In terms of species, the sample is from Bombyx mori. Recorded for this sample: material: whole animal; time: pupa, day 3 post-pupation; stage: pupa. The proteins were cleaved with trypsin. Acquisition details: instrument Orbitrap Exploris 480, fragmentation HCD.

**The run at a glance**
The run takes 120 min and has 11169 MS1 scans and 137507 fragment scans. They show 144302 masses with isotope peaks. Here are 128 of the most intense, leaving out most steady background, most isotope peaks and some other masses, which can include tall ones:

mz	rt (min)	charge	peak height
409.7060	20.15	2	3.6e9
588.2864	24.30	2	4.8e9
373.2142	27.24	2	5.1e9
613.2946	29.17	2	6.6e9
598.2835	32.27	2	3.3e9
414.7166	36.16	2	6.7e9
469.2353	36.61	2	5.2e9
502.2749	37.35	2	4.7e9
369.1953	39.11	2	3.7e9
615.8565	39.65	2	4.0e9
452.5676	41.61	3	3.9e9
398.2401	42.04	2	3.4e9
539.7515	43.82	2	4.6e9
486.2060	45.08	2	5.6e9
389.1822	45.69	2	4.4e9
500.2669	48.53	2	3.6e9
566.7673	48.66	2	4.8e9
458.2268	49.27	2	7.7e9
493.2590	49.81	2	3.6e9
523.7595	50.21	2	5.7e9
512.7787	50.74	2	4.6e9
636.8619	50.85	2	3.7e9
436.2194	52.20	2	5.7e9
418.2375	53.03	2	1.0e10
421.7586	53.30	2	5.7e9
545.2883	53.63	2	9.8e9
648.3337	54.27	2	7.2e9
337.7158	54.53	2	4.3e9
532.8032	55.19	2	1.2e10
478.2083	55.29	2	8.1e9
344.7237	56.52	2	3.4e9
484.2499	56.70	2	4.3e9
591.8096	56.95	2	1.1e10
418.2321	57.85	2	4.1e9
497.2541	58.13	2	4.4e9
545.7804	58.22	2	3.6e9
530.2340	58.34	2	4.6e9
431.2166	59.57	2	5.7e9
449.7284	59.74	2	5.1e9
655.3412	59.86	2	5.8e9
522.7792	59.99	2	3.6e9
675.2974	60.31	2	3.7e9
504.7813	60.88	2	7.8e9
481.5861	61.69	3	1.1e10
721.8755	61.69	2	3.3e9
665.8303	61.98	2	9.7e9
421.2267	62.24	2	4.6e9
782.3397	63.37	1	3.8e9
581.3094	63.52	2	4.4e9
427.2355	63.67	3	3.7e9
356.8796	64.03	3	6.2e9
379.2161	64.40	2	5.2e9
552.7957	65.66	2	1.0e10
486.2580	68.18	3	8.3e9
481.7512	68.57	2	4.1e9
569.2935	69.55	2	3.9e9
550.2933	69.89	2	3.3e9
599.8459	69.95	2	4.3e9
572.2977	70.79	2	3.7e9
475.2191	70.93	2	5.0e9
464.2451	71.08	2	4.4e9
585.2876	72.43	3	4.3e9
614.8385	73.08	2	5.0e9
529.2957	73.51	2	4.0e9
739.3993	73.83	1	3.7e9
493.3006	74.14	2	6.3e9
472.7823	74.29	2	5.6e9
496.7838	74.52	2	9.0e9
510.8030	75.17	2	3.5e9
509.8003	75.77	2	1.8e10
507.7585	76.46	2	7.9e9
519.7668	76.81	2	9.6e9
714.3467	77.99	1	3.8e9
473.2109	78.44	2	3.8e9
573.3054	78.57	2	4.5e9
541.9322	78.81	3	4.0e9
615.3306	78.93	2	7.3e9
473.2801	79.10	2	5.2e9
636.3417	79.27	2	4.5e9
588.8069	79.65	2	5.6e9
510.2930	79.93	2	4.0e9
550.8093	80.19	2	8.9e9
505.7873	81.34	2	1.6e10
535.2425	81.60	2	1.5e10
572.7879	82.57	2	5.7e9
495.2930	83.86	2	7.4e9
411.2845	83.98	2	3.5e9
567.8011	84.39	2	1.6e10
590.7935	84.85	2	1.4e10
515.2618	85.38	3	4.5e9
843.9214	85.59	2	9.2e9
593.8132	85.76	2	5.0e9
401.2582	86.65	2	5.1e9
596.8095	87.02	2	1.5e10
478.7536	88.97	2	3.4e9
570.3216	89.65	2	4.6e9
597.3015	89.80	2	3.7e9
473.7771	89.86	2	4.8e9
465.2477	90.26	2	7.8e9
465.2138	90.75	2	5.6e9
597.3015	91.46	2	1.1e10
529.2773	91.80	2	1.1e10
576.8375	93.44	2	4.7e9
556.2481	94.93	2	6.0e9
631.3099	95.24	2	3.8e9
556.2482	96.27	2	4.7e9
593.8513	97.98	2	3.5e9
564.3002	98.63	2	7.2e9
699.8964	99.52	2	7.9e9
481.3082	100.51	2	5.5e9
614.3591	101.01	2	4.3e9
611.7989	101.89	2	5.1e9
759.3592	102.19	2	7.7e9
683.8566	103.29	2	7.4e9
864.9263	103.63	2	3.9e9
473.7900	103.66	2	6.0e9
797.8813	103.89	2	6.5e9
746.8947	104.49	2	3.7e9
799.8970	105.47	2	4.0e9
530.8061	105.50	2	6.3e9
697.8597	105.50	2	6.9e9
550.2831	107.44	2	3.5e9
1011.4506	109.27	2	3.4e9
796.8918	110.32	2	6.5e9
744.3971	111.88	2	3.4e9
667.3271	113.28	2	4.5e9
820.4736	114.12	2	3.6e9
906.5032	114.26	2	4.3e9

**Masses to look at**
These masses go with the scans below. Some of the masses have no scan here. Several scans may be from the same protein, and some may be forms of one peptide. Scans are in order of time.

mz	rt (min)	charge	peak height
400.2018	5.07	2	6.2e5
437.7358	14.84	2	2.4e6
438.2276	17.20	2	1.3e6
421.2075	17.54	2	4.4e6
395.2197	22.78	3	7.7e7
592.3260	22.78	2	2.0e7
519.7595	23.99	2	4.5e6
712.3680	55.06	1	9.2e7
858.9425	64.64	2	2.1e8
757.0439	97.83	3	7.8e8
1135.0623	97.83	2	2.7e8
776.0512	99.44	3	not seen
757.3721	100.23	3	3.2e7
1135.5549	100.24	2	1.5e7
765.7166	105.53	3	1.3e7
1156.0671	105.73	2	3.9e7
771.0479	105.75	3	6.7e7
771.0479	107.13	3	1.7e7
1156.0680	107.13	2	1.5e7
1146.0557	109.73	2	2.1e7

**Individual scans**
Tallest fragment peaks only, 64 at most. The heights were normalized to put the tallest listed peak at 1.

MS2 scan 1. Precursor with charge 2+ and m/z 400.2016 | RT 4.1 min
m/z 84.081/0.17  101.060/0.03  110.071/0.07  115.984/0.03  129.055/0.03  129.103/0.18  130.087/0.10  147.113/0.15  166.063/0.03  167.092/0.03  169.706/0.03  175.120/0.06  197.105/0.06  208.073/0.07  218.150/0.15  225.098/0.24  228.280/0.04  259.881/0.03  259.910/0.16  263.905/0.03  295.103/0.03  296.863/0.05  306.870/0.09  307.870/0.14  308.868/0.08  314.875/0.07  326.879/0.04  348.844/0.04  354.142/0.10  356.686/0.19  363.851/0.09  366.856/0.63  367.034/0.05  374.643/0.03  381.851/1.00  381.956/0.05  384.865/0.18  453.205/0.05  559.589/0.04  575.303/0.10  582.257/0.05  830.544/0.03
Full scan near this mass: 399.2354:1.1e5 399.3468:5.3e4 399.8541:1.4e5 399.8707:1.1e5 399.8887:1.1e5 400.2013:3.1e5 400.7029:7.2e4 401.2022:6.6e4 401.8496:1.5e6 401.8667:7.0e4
Assignments:
147.11 y1 +K
218.15 y2 +A
575.30 y5 +EVE
356.69 y6++ +H
225.10 b2 +SH
354.14 b3 +E
453.21 b4 +V
582.26 b5 +E
129.10 y1-H2O
130.09 y1-NH3
197.11 a2
84.08 immonium K-NH3
110.07 immonium H
Interpretation: SHEVEAK (prob. 99%)
Source protein: Apolipophorins (A0A8R2AHC4)

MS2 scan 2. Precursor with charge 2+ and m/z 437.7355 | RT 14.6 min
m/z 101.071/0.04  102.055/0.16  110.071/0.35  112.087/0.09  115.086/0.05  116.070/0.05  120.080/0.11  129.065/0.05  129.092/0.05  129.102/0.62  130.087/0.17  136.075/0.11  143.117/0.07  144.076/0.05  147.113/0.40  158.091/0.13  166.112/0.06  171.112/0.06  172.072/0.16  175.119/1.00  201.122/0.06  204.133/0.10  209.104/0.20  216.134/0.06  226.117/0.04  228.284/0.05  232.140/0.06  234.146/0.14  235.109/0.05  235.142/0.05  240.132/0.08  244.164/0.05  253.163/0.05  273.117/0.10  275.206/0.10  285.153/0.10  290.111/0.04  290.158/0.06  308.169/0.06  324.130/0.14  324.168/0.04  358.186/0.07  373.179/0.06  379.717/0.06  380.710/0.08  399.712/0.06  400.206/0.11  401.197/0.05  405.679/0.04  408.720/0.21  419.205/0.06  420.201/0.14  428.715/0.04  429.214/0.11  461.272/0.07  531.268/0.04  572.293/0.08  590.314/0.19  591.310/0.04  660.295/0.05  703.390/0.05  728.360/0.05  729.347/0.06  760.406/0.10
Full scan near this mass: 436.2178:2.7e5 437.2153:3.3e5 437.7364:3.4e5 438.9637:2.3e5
Assignments:
147.11 y1 +K
275.21 y2 +K
461.27 y4 +GE
590.31 y5 +E
703.39 y6 +L
760.41 y7 +G
380.71 y7++
172.07 b2 +NG
285.15 b3 +L
728.36 b7
129.10 y1-H2O
130.09 y1-NH3
572.29 y5-H2O
144.08 a2
429.21 precursor-NH3++
102.06 immonium E
Interpretation: NGLEGEKK (prob. 99%)
Source protein: Apolipophorins (A0A8R2AHC4)

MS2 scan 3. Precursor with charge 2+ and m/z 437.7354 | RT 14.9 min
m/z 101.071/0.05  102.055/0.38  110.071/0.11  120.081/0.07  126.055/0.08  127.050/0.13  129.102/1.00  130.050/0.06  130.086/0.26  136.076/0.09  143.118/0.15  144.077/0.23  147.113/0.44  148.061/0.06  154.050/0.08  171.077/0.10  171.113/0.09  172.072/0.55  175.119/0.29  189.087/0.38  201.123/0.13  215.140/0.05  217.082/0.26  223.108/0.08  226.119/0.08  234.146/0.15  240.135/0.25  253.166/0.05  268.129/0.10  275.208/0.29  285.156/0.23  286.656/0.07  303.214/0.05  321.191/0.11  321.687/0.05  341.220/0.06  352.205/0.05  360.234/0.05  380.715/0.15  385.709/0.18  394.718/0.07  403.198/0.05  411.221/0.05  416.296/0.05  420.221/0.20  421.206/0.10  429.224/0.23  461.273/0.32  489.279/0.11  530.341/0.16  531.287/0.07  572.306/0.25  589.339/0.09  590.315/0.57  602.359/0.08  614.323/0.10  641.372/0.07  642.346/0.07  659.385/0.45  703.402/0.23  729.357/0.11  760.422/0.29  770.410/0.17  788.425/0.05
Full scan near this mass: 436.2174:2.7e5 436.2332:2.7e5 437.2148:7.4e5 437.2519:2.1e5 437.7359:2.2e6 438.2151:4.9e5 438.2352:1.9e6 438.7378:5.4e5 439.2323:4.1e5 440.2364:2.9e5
The same precursor as scan 2 and at about the same time. Shared peaks include that scan's b3, y1, y2, y4, y5, y6, y7 and y7++.
Assignments:
147.11 y1 +K
275.21 y2 +K
461.27 y4 +GE
590.32 y5 +E
703.40 y6 +L
352.21 y6++
760.42 y7 +G
380.72 y7++
172.07 b2 +NG
285.16 b3 +L
129.10 y1-H2O
130.09 y1-NH3
572.31 y5-H2O
286.66 y5-H2O++
268.13 b3-NH3
144.08 a2
429.22 precursor-NH3++
102.06 immonium E
Interpretation: NGLEGEKK (prob. 99%)
Source protein: Apolipophorins (A0A8R2AHC4)

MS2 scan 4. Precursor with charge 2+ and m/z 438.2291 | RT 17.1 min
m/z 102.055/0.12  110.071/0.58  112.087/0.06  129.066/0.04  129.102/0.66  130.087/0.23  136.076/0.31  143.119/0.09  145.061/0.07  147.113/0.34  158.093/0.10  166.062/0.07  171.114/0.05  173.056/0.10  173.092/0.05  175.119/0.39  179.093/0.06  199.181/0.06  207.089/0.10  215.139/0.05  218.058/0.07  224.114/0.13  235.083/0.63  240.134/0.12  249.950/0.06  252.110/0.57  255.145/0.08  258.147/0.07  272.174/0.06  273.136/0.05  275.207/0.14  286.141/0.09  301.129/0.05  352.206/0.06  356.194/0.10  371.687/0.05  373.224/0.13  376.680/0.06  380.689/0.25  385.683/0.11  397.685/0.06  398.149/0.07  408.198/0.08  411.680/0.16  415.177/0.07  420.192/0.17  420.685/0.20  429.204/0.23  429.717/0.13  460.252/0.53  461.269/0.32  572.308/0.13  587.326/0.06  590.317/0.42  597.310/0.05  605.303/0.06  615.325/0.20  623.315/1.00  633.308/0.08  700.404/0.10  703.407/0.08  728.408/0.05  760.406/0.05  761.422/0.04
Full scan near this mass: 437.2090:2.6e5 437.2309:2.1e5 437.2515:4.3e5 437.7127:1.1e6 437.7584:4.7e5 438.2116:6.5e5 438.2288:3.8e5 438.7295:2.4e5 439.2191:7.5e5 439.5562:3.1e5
Against scan 2, the neutral mass is about 0.99 Da heavier. Shared peaks include scan 2's y1, y2, y4, y5, y6 and y7. Shifted by that mass: that scan's b2 to 173.06, b3 to 286.14.
Assignments:
147.11 y1 +K
275.21 y2 +K
461.27 y4 +GE
590.32 y5 +E
703.41 y6 +L
352.21 y6++
760.41 y7 +G
173.06 b2 +N[Deamidated]G
286.14 b3 +L
415.18 b4 +E
129.10 y1-H2O
130.09 y1-NH3
572.31 y5-H2O
398.15 b4-NH3
145.06 a2
258.15 a3
429.72 precursor-NH3++
102.06 immonium E
Interpretation: N[Deamidated]GLEGEKK (prob. 98%)
Source protein: Apolipophorins (A0A8R2AHC4)

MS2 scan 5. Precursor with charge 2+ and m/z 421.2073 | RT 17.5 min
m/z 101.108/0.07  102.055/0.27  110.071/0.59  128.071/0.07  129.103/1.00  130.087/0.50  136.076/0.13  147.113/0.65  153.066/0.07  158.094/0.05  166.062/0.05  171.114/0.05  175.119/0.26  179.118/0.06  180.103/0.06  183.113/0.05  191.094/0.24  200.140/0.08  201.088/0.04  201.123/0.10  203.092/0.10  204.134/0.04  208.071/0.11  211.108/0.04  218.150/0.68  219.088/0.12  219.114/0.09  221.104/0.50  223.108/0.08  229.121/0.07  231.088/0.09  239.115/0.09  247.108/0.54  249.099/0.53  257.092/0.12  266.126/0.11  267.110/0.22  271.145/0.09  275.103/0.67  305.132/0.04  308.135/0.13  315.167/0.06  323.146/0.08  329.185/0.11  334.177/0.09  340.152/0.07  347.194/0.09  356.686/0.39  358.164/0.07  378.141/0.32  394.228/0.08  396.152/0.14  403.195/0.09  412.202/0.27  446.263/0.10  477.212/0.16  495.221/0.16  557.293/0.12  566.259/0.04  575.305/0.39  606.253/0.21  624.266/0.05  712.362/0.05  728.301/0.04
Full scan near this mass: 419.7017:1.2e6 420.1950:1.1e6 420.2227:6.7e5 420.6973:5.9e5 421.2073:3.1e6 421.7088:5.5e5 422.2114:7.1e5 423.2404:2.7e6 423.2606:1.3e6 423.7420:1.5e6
Compared with scan 1, the neutral mass is about 42.01 Da heavier. The peaks in common include scan 1's y1, y2, y5 and y6++. Shifted by that mass: scan 1's b2 to 267.11, b3 to 396.15, b4 to 495.22, b5 to 624.27.
Assignments:
147.11 y1 +K
218.15 y2 +A
347.19 y3 +E
446.26 y4 +V
575.31 y5 +E
712.36 y6 +H
356.69 y6++
267.11 b2 +[Acetyl]-SH
396.15 b3 +E
495.22 b4 +V
624.27 b5 +E
129.10 y1-H2O
130.09 y1-NH3
200.14 y2-H2O
201.12 y2-NH3
329.19 y3-H2O
557.29 y5-H2O
249.10 b2-H2O
378.14 b3-H2O
477.21 b4-H2O
606.25 b5-H2O
102.06 a1
239.12 a2
412.20 precursor-H2O++
201.09 internal EA
211.11 internal EV-H2O
229.12 internal EV
340.15 internal EVE-H2O
358.16 internal EVE
101.11 immonium K
110.07 immonium H
Interpretation: [Acetyl]-SHEVEAK (prob. 90%)
Source protein: Apolipophorins (A0A8R2AHC4)

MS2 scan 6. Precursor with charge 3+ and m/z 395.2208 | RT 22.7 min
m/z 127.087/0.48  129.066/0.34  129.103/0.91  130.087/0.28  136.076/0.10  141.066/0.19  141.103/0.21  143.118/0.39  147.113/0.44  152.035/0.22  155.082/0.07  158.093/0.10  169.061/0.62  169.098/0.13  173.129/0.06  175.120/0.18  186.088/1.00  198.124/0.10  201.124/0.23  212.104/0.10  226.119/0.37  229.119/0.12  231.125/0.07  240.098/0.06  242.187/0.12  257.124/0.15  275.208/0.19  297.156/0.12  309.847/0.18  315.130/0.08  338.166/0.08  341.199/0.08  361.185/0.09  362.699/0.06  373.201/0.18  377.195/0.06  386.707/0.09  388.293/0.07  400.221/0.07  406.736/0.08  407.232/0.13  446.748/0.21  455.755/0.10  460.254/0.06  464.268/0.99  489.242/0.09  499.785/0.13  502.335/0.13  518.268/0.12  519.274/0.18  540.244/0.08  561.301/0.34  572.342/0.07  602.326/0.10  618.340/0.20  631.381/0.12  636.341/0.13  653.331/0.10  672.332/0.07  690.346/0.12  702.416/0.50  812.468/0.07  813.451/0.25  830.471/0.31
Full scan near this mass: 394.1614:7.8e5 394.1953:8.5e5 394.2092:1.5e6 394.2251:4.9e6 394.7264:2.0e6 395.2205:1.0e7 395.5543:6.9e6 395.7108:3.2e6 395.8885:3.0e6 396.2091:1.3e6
Assignments:
147.11 y1 +K
275.21 y2 +K
388.29 y3 +L
502.34 y4 +N
631.38 y5 +E
702.42 y6 +A
830.47 y7 +Q
464.27 y8++ +P
309.85 y8+++
499.79 y9++ +A
186.09 b2 +GQ
257.12 b3 +A
519.27 b10++
129.10 y1-H2O
130.09 y1-NH3
812.47 y7-H2O
813.45 y7-NH3
406.74 y7-H2O++
407.23 y7-NH3++
455.76 y8-NH3++
169.06 b2-NH3
240.10 b3-NH3
158.09 a2
141.10 internal AP-CO
169.10 internal AP
198.12 internal PQ-CO
226.12 internal PQ
242.19 internal LK
297.16 internal QAP
315.13 internal AEN
540.24 internal PQAEN
653.33 internal PQAENL
Interpretation: GQAPQAENLKK (prob. 99%)
Source protein: Apolipophorins (A0A8R2AHC4)

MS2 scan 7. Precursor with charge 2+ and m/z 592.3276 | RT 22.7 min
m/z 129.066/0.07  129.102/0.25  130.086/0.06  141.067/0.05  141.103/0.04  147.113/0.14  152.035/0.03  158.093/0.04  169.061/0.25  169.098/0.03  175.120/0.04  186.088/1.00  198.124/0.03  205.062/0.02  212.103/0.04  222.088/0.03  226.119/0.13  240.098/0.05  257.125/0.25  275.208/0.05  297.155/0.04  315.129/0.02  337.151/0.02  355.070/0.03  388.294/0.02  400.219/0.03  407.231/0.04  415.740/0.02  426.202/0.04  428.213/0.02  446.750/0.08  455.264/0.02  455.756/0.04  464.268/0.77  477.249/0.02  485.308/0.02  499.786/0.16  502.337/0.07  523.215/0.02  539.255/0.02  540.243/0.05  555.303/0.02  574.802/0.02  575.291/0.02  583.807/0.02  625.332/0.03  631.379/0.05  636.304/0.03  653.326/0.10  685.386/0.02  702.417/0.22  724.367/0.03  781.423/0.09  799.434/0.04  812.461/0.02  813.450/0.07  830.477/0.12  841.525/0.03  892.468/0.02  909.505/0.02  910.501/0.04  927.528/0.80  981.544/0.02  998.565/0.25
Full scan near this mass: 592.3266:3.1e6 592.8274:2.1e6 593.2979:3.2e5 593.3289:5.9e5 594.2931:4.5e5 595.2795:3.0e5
Same neutral mass as scan 6, at another charge and at about the same time. Shared peaks include scan 6's y2, y3, y4, y5, y6, y7, y8++ and y9++.
Assignments:
147.11 y1 +K
275.21 y2 +K
388.29 y3 +L
502.34 y4 +N
631.38 y5 +E
702.42 y6 +A
830.48 y7 +Q
415.74 y7++
927.53 y8 +P
464.27 y8++
998.57 y9 +A
499.79 y9++
186.09 b2 +GQ
257.13 b3 +A
129.10 y1-H2O
130.09 y1-NH3
485.31 y4-NH3
685.39 y6-NH3
812.46 y7-H2O
813.45 y7-NH3
407.23 y7-NH3++
910.50 y8-NH3
455.26 y8-H2O++
455.76 y8-NH3++
981.54 y9-NH3
555.30 y10-NH3++
169.06 b2-NH3
240.10 b3-NH3
337.15 b4-NH3
158.09 a2
583.81 precursor-NH3++
141.10 internal AP-CO
169.10 internal AP
198.12 internal PQ-CO
226.12 internal PQ
297.16 internal QAP
315.13 internal AEN
426.20 internal PQAE
428.21 internal AENL
540.24 internal PQAEN
653.33 internal PQAENL
Interpretation: GQAPQAENLKK (prob. 99%)
Source protein: Apolipophorins (A0A8R2AHC4)

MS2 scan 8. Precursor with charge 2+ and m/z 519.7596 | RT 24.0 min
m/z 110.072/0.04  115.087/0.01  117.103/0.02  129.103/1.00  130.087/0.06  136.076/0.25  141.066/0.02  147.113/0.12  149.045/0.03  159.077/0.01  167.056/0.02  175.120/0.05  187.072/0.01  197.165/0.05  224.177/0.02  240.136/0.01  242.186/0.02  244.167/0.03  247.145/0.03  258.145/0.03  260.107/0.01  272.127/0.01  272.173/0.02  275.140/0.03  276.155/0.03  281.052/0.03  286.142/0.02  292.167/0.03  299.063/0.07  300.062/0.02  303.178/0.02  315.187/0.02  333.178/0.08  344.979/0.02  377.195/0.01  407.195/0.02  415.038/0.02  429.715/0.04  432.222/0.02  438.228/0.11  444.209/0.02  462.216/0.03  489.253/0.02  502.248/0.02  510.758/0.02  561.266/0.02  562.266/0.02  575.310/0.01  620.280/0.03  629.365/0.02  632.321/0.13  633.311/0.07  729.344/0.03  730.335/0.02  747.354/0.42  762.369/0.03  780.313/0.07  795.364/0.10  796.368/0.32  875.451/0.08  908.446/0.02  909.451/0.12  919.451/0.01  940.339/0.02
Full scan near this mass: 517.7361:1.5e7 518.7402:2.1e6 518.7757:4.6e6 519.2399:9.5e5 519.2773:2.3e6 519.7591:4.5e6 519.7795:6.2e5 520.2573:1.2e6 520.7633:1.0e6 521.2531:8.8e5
Assignments:
147.11 y1 +K
276.16 y2 +E
333.18 y3 +G
462.22 y4 +E
575.31 y5 +L
632.32 y6 +G
747.35 y7 +N[Deamidated]
875.45 y8 +K
438.23 y8++
292.17 b2 +YK
407.20 b3 +N[Deamidated]
129.10 y1-H2O
130.09 y1-NH3
258.15 y2-H2O
444.21 y4-H2O
729.34 y7-H2O
730.34 y7-NH3
429.72 y8-NH3++
275.14 b2-NH3
510.76 precursor-H2O++
286.14 internal N[Deamidated]GL
136.08 immonium Y
Interpretation: YKN[Deamidated]GLEGEK (prob. 99%)
Source protein: Apolipophorins (A0A8R2AHC4)

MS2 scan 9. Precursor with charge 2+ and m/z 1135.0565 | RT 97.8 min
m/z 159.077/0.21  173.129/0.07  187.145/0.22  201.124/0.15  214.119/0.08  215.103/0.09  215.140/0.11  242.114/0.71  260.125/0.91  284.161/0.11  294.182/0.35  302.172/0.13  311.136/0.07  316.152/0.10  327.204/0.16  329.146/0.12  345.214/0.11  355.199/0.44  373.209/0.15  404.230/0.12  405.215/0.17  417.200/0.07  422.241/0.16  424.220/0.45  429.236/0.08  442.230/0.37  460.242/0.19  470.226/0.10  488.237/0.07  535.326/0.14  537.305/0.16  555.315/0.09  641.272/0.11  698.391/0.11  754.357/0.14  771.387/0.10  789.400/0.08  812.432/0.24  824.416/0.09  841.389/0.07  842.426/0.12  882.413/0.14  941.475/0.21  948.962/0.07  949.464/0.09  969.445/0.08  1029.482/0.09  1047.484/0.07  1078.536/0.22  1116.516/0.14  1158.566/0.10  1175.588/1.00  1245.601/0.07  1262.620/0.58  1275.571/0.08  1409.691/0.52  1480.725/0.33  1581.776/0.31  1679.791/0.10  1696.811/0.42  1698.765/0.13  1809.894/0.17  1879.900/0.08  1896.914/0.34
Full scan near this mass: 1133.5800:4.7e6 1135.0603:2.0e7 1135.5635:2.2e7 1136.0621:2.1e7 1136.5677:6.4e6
Assignments:
294.18 y2 +FK
422.24 y3 +Q
535.33 y4 +L
698.39 y5 +Y
812.43 y6 +N
941.48 y7 +E
1078.54 y8 +H
1175.59 y9 +P
1262.62 y10 +S
1409.69 y11 +F
1480.73 y12 +A
1581.78 y13 +T
1696.81 y14 +D
1809.89 y15 +L
1896.91 y16 +S
948.96 y16++
159.08 b2 +SA
260.13 b3 +T
373.21 b4 +I
460.24 b5 +S
789.40 b8 +LDT
404.23 y3-H2O
405.22 y3-NH3
1158.57 y9-NH3
1245.60 y10-NH3
1879.90 y16-NH3
242.11 b3-H2O
355.20 b4-H2O
442.23 b5-H2O
555.32 b6-H2O
771.39 b8-H2O
842.43 b9-H2O
345.21 a4
173.13 internal IS-CO
187.15 internal TI-CO
201.12 internal IS
215.14 internal TI
284.16 internal TIS-H2O
302.17 internal TIS
316.15 internal SLD
417.20 internal SLDT
429.24 internal ISLD
641.27 internal PHENY
754.36 internal PHENYL
949.46 y16++ iso1
Interpretation: SATISLDTAFSPHENYLQFK (prob. 90%)
Source protein: Apolipophorins (A0A8R2AHC4)

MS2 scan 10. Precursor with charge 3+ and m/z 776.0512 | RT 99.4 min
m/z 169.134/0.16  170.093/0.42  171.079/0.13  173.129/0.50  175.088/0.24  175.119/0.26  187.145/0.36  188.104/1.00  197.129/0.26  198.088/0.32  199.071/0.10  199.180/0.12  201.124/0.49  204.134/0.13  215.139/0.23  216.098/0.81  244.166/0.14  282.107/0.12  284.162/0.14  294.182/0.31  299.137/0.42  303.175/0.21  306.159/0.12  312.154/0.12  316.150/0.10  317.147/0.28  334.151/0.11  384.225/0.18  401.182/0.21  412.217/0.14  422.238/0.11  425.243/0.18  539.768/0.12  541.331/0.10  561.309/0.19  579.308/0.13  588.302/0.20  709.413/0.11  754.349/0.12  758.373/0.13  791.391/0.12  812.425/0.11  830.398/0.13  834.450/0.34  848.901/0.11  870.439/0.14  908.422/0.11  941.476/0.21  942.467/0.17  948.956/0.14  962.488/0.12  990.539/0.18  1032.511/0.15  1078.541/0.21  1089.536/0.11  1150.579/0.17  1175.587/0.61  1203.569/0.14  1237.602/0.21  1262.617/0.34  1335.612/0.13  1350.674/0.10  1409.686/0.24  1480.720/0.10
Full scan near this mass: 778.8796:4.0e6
Relative to scan 9, the neutral mass is about 57.03 Da heavier. Recurring here: that scan's y6, y7, y8, y9, y10, y11, y12 and y16++.
Assignments:
294.18 y2 +FK
422.24 y3 +Q
812.43 y6 +NYL
941.48 y7 +E
1078.54 y8 +H
539.77 y8++
1175.59 y9 +P
588.30 y9++
1262.62 y10 +S
1409.69 y11 +F
1480.72 y12 +A
791.39 y13++ +T
848.90 y14++ +D
948.96 y16++ +SL
216.10 b2 +[Carbamidomethyl]-SA
317.15 b3 +T
198.09 b2-H2O
299.14 b3-H2O
412.22 b4-H2O
188.10 a2
173.13 internal IS-CO
187.15 internal TI-CO
197.13 internal TI-H2O
201.12 internal IS
215.14 internal TI
316.15 internal SLD
754.35 internal PHENYL
Interpretation: [Carbamidomethyl]-SATISLDTAFSPHENYLQFK (prob. 75%) / something unlisted (prob. 25%)
Source protein: Apolipophorins (A0A8R2AHC4), if the peptide is right

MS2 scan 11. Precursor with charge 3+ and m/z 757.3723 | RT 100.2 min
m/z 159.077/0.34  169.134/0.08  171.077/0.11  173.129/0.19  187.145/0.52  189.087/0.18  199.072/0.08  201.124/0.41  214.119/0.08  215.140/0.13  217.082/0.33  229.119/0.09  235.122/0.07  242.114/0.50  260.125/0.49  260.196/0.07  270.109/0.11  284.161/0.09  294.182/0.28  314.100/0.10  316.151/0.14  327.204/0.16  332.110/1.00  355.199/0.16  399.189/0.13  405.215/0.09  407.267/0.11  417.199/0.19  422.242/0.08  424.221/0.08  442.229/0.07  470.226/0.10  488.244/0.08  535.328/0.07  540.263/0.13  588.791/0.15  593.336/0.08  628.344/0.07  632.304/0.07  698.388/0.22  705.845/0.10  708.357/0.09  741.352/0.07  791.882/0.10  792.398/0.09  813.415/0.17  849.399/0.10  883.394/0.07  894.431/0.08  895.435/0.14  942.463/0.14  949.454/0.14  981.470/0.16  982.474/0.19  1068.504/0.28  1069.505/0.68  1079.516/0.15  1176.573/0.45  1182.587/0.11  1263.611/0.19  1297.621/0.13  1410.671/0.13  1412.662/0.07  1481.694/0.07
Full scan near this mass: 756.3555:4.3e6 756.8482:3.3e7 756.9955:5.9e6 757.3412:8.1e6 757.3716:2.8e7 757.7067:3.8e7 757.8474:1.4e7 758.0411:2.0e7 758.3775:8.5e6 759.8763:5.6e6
Relative to scan 9, the neutral mass is about 1.00 Da heavier. The peaks in common include scan 9's b2, b3, y2, y3, y4 and y5. Shifted by that mass: that scan's y6 to 813.42, y7 to 942.46, y8 to 1079.52, y9 to 1176.57, y10 to 1263.61.
Assignments:
294.18 y2 +FK
422.24 y3 +Q
535.33 y4 +L
698.39 y5 +Y
813.42 y6 +N[Deamidated]
942.46 y7 +E
1079.52 y8 +H
540.26 y8++
1176.57 y9 +P
588.79 y9++
1263.61 y10 +S
632.30 y10++
1410.67 y11 +F
705.85 y11++
741.35 y12++ +A
791.88 y13++ +T
849.40 y14++ +D
949.45 y16++ +SL
159.08 b2 +SA
260.13 b3 +T
405.22 y3-NH3
242.11 b3-H2O
355.20 b4-H2O
442.23 b5-H2O
316.15 internal SLD
417.20 internal SLDT
Interpretation: SATISLDTAFSPHEN[Deamidated]YLQFK (prob. 99%)
Source protein: Apolipophorins (A0A8R2AHC4)

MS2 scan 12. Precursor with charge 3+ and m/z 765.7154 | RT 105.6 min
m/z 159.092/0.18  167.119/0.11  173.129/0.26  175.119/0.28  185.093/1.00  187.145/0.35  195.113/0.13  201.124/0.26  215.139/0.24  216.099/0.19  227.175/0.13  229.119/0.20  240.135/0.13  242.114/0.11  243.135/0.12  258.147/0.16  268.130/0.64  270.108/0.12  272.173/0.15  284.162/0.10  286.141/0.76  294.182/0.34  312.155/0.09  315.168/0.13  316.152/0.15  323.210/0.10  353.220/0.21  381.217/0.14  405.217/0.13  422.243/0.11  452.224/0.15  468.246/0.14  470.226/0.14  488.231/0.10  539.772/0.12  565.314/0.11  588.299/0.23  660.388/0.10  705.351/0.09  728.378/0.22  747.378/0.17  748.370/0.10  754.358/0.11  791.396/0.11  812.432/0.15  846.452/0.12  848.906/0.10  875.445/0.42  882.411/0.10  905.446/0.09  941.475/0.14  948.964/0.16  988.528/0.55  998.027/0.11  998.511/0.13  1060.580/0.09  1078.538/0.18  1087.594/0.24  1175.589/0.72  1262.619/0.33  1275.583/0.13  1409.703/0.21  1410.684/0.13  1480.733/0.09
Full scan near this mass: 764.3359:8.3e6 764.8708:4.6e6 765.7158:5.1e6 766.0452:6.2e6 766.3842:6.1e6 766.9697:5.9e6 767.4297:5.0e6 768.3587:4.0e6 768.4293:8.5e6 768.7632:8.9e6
Compared with scan 9, this peptide measures about 26.03 Da heavier. The peaks in common include that scan's y6, y7, y8, y9, y10, y11, y12 and y16++.
Assignments:
294.18 y2 +FK
422.24 y3 +Q
812.43 y6 +NYL
941.48 y7 +E
1078.54 y8 +H
539.77 y8++
1175.59 y9 +P
588.30 y9++
1262.62 y10 +S
1409.70 y11 +F
705.35 y11++
1480.73 y12 +A
791.40 y13++ +T
848.91 y14++ +D
905.45 y15++ +L
948.96 y16++ +S
185.09 b2 +[Delta:H(2)C(2)]-SA
286.14 b3 +T
405.22 y3-NH3
268.13 b3-H2O
381.22 b4-H2O
468.25 b5-H2O
258.15 a3
173.13 internal IS-CO
187.15 internal TI-CO
201.12 internal IS
215.14 internal TI
229.12 internal LD
316.15 internal SLD
754.36 internal PHENYL
Interpretation: [Delta:H(2)C(2)]-SATISLDTAFSPHENYLQFK (prob. 85%) / something unlisted (prob. 15%)
Source protein: Apolipophorins (A0A8R2AHC4)

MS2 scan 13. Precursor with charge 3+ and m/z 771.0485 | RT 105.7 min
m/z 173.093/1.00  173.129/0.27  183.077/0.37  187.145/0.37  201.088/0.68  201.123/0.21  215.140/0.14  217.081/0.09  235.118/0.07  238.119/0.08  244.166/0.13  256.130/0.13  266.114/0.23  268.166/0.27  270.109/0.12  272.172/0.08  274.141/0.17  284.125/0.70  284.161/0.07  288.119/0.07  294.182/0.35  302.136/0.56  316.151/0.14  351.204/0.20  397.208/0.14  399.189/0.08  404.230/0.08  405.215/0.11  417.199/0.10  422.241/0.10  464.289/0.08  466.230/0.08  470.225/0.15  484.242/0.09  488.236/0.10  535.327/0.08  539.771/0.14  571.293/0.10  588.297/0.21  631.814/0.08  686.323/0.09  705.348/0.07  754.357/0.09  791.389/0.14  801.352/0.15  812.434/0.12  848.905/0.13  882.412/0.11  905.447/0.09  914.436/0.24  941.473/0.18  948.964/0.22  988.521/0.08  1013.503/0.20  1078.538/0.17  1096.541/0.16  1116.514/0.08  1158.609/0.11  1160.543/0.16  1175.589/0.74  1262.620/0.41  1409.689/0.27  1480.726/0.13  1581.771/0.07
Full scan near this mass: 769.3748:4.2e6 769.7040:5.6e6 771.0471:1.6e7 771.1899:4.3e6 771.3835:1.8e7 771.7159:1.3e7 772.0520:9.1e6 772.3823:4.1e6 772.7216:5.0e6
Against scan 9, the neutral mass is about 42.03 Da heavier. Recurring here: that scan's y7, y8, y9, y10, y11, y12, y13 and y16++.
Assignments:
294.18 y2 +FK
422.24 y3 +Q
535.33 y4 +L
268.17 y4++
812.43 y6 +NY
941.47 y7 +E
1078.54 y8 +H
539.77 y8++
1175.59 y9 +P
588.30 y9++
1262.62 y10 +S
631.81 y10++
1409.69 y11 +F
705.35 y11++
1480.73 y12 +A
1581.77 y13 +T
791.39 y13++
848.91 y14++ +D
905.45 y15++ +L
948.96 y16++ +S
201.09 b2 +[Acetyl]-SA
302.14 b3 +T
404.23 y3-H2O
405.22 y3-NH3
183.08 b2-H2O
284.13 b3-H2O
397.21 b4-H2O
484.24 b5-H2O
173.09 a2
274.14 a3
173.13 internal IS-CO
187.15 internal TI-CO
201.12 internal IS
215.14 internal TI
217.08 internal DT
235.12 internal PH
270.11 internal DTA-H2O
288.12 internal DTA
316.15 internal SLD
417.20 internal SLDT
754.36 internal PHENYL
Interpretation: [Acetyl]-SATISLDTAFSPHENYLQFK (prob. 90%)
Source protein: Apolipophorins (A0A8R2AHC4)

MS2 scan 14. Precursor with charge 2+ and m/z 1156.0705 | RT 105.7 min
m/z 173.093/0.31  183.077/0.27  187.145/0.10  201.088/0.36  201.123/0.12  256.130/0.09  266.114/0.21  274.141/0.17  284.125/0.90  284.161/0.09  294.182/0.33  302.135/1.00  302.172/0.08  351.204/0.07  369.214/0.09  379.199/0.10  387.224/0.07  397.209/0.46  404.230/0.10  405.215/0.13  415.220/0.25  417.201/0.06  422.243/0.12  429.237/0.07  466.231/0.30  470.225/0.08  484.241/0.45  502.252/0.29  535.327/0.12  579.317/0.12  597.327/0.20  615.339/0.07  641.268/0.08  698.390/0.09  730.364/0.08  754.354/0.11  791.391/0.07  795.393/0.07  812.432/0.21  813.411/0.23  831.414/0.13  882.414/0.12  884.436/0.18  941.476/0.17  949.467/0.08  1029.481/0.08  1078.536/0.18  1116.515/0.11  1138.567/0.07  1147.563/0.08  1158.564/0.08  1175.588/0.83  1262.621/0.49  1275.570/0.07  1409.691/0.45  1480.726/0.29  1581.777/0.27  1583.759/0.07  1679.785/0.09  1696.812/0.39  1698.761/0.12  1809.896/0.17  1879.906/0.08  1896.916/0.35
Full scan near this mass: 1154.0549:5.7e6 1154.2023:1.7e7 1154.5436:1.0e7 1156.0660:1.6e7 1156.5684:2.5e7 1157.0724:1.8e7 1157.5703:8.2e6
Same neutral mass as scan 13, in a different charge state and at about the same time. Shared peaks include scan 13's y7, y8, y9, y10, y11, y12, y13 and y13++.
Assignments:
294.18 y2 +FK
422.24 y3 +Q
535.33 y4 +L
698.39 y5 +Y
812.43 y6 +N
941.48 y7 +E
1078.54 y8 +H
1175.59 y9 +P
1262.62 y10 +S
1409.69 y11 +F
1480.73 y12 +A
1581.78 y13 +T
791.39 y13++
1696.81 y14 +D
1809.90 y15 +L
1896.92 y16 +S
201.09 b2 +[Acetyl]-SA
302.14 b3 +T
415.22 b4 +I
502.25 b5 +S
615.34 b6 +L
730.36 b7 +D
831.41 b8 +T
404.23 y3-H2O
405.22 y3-NH3
1158.56 y9-NH3
1679.79 y14-NH3
1879.91 y16-NH3
183.08 b2-H2O
284.13 b3-H2O
397.21 b4-H2O
484.24 b5-H2O
597.33 b6-H2O
884.44 b9-H2O
173.09 a2
274.14 a3
387.22 a4
1147.56 precursor-NH3++
201.12 internal IS
284.16 internal TIS-H2O
302.17 internal TIS
417.20 internal SLDT
429.24 internal ISLD
641.27 internal PHENY
754.35 internal PHENYL
Interpretation: [Acetyl]-SATISLDTAFSPHENYLQFK (prob. 90%)
Source protein: Apolipophorins (A0A8R2AHC4)

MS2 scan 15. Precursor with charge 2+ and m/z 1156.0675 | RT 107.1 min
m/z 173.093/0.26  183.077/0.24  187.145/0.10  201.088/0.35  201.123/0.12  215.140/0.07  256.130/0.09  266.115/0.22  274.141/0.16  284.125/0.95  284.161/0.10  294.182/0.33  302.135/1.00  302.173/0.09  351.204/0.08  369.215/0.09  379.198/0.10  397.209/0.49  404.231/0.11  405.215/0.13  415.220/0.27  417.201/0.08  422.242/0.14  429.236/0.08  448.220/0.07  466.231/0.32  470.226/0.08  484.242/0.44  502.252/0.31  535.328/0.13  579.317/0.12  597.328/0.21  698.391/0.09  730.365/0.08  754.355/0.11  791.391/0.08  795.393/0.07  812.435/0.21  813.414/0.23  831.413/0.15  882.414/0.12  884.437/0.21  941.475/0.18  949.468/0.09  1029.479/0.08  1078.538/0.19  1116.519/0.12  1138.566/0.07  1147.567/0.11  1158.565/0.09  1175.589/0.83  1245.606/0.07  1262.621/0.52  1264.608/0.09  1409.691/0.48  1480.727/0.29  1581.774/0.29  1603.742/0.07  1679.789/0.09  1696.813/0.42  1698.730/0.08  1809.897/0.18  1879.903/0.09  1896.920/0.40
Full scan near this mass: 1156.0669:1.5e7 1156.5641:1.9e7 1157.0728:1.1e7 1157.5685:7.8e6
The same neutral mass as scan 13, at another charge. The peaks in common include scan 13's y7, y8, y9, y10, y11, y12, y13 and y13++.
Assignments:
294.18 y2 +FK
422.24 y3 +Q
535.33 y4 +L
698.39 y5 +Y
812.44 y6 +N
941.48 y7 +E
1078.54 y8 +H
1175.59 y9 +P
1262.62 y10 +S
1409.69 y11 +F
1480.73 y12 +A
1581.77 y13 +T
791.39 y13++
1696.81 y14 +D
1809.90 y15 +L
1896.92 y16 +S
201.09 b2 +[Acetyl]-SA
302.14 b3 +T
415.22 b4 +I
502.25 b5 +S
730.37 b7 +LD
831.41 b8 +T
404.23 y3-H2O
405.22 y3-NH3
1158.57 y9-NH3
1245.61 y10-NH3
1679.79 y14-NH3
1879.90 y16-NH3
183.08 b2-H2O
284.13 b3-H2O
397.21 b4-H2O
484.24 b5-H2O
597.33 b6-H2O
884.44 b9-H2O
173.09 a2
274.14 a3
1147.57 precursor-NH3++
187.15 internal TI-CO
201.12 internal IS
215.14 internal TI
284.16 internal TIS-H2O
302.17 internal TIS
417.20 internal SLDT
429.24 internal ISLD
754.36 internal PHENYL
Interpretation: [Acetyl]-SATISLDTAFSPHENYLQFK (prob. 90%)
Source protein: Apolipophorins (A0A8R2AHC4)

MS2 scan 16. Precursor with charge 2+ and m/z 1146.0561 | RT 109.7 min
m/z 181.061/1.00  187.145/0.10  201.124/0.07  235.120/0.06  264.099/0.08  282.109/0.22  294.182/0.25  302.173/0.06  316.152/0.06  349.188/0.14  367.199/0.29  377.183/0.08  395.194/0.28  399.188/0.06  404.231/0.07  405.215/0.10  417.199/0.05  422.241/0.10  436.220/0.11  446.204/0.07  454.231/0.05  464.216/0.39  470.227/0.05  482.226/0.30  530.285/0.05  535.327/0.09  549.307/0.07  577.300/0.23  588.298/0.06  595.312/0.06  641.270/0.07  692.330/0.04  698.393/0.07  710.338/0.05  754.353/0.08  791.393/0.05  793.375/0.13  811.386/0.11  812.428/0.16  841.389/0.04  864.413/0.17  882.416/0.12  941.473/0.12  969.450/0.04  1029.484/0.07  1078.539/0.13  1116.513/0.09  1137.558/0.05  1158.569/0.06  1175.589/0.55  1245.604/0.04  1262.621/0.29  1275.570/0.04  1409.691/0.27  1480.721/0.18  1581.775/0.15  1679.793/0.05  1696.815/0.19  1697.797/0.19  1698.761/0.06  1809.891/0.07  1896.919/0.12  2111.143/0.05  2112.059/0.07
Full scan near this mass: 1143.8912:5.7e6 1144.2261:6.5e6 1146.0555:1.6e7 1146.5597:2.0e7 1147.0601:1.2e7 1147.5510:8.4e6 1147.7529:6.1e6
Assignments: none
Interpretation: not identified

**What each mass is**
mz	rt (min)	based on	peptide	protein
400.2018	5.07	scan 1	SHEVEAK	Apolipophorins (A0A8R2AHC4)
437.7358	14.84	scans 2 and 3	NGLEGEKK	Apolipophorins (A0A8R2AHC4)
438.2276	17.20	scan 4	N[Deamidated]GLEGEKK	Apolipophorins (A0A8R2AHC4)
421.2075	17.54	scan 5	[Acetyl]-SHEVEAK	Apolipophorins (A0A8R2AHC4)
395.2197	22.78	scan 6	GQAPQAENLKK	Apolipophorins (A0A8R2AHC4)
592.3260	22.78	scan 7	GQAPQAENLKK	Apolipophorins (A0A8R2AHC4)
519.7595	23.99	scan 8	YKN[Deamidated]GLEGEK	Apolipophorins (A0A8R2AHC4)
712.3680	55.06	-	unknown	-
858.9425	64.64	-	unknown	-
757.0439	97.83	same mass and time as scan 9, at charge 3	SATISLDTAFSPHENYLQFK	Apolipophorins (A0A8R2AHC4)
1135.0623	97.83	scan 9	SATISLDTAFSPHENYLQFK	Apolipophorins (A0A8R2AHC4)
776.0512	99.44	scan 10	[Carbamidomethyl]-SATISLDTAFSPHENYLQFK (uncertain)	Apolipophorins (A0A8R2AHC4), if the peptide is right
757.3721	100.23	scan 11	SATISLDTAFSPHEN[Deamidated]YLQFK	Apolipophorins (A0A8R2AHC4)
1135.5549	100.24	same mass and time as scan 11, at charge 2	SATISLDTAFSPHEN[Deamidated]YLQFK	Apolipophorins (A0A8R2AHC4)
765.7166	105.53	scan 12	[Delta:H(2)C(2)]-SATISLDTAFSPHENYLQFK	Apolipophorins (A0A8R2AHC4)
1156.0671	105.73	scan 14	[Acetyl]-SATISLDTAFSPHENYLQFK	Apolipophorins (A0A8R2AHC4)
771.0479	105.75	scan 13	[Acetyl]-SATISLDTAFSPHENYLQFK	Apolipophorins (A0A8R2AHC4)
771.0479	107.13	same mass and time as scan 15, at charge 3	[Acetyl]-SATISLDTAFSPHENYLQFK	Apolipophorins (A0A8R2AHC4)
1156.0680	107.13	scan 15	[Acetyl]-SATISLDTAFSPHENYLQFK	Apolipophorins (A0A8R2AHC4)
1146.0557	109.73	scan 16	unknown	-

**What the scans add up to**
- Scans 1, 2, 3, 4, 5, 6, 7, 8, 9, 11, 12, 13, 14 and 15: 5 peptides of Apolipophorins (A0A8R2AHC4). These scans cover residues 1784-1800 and 1808-1838 of its 3317 residues. Scan 10 may belong here too.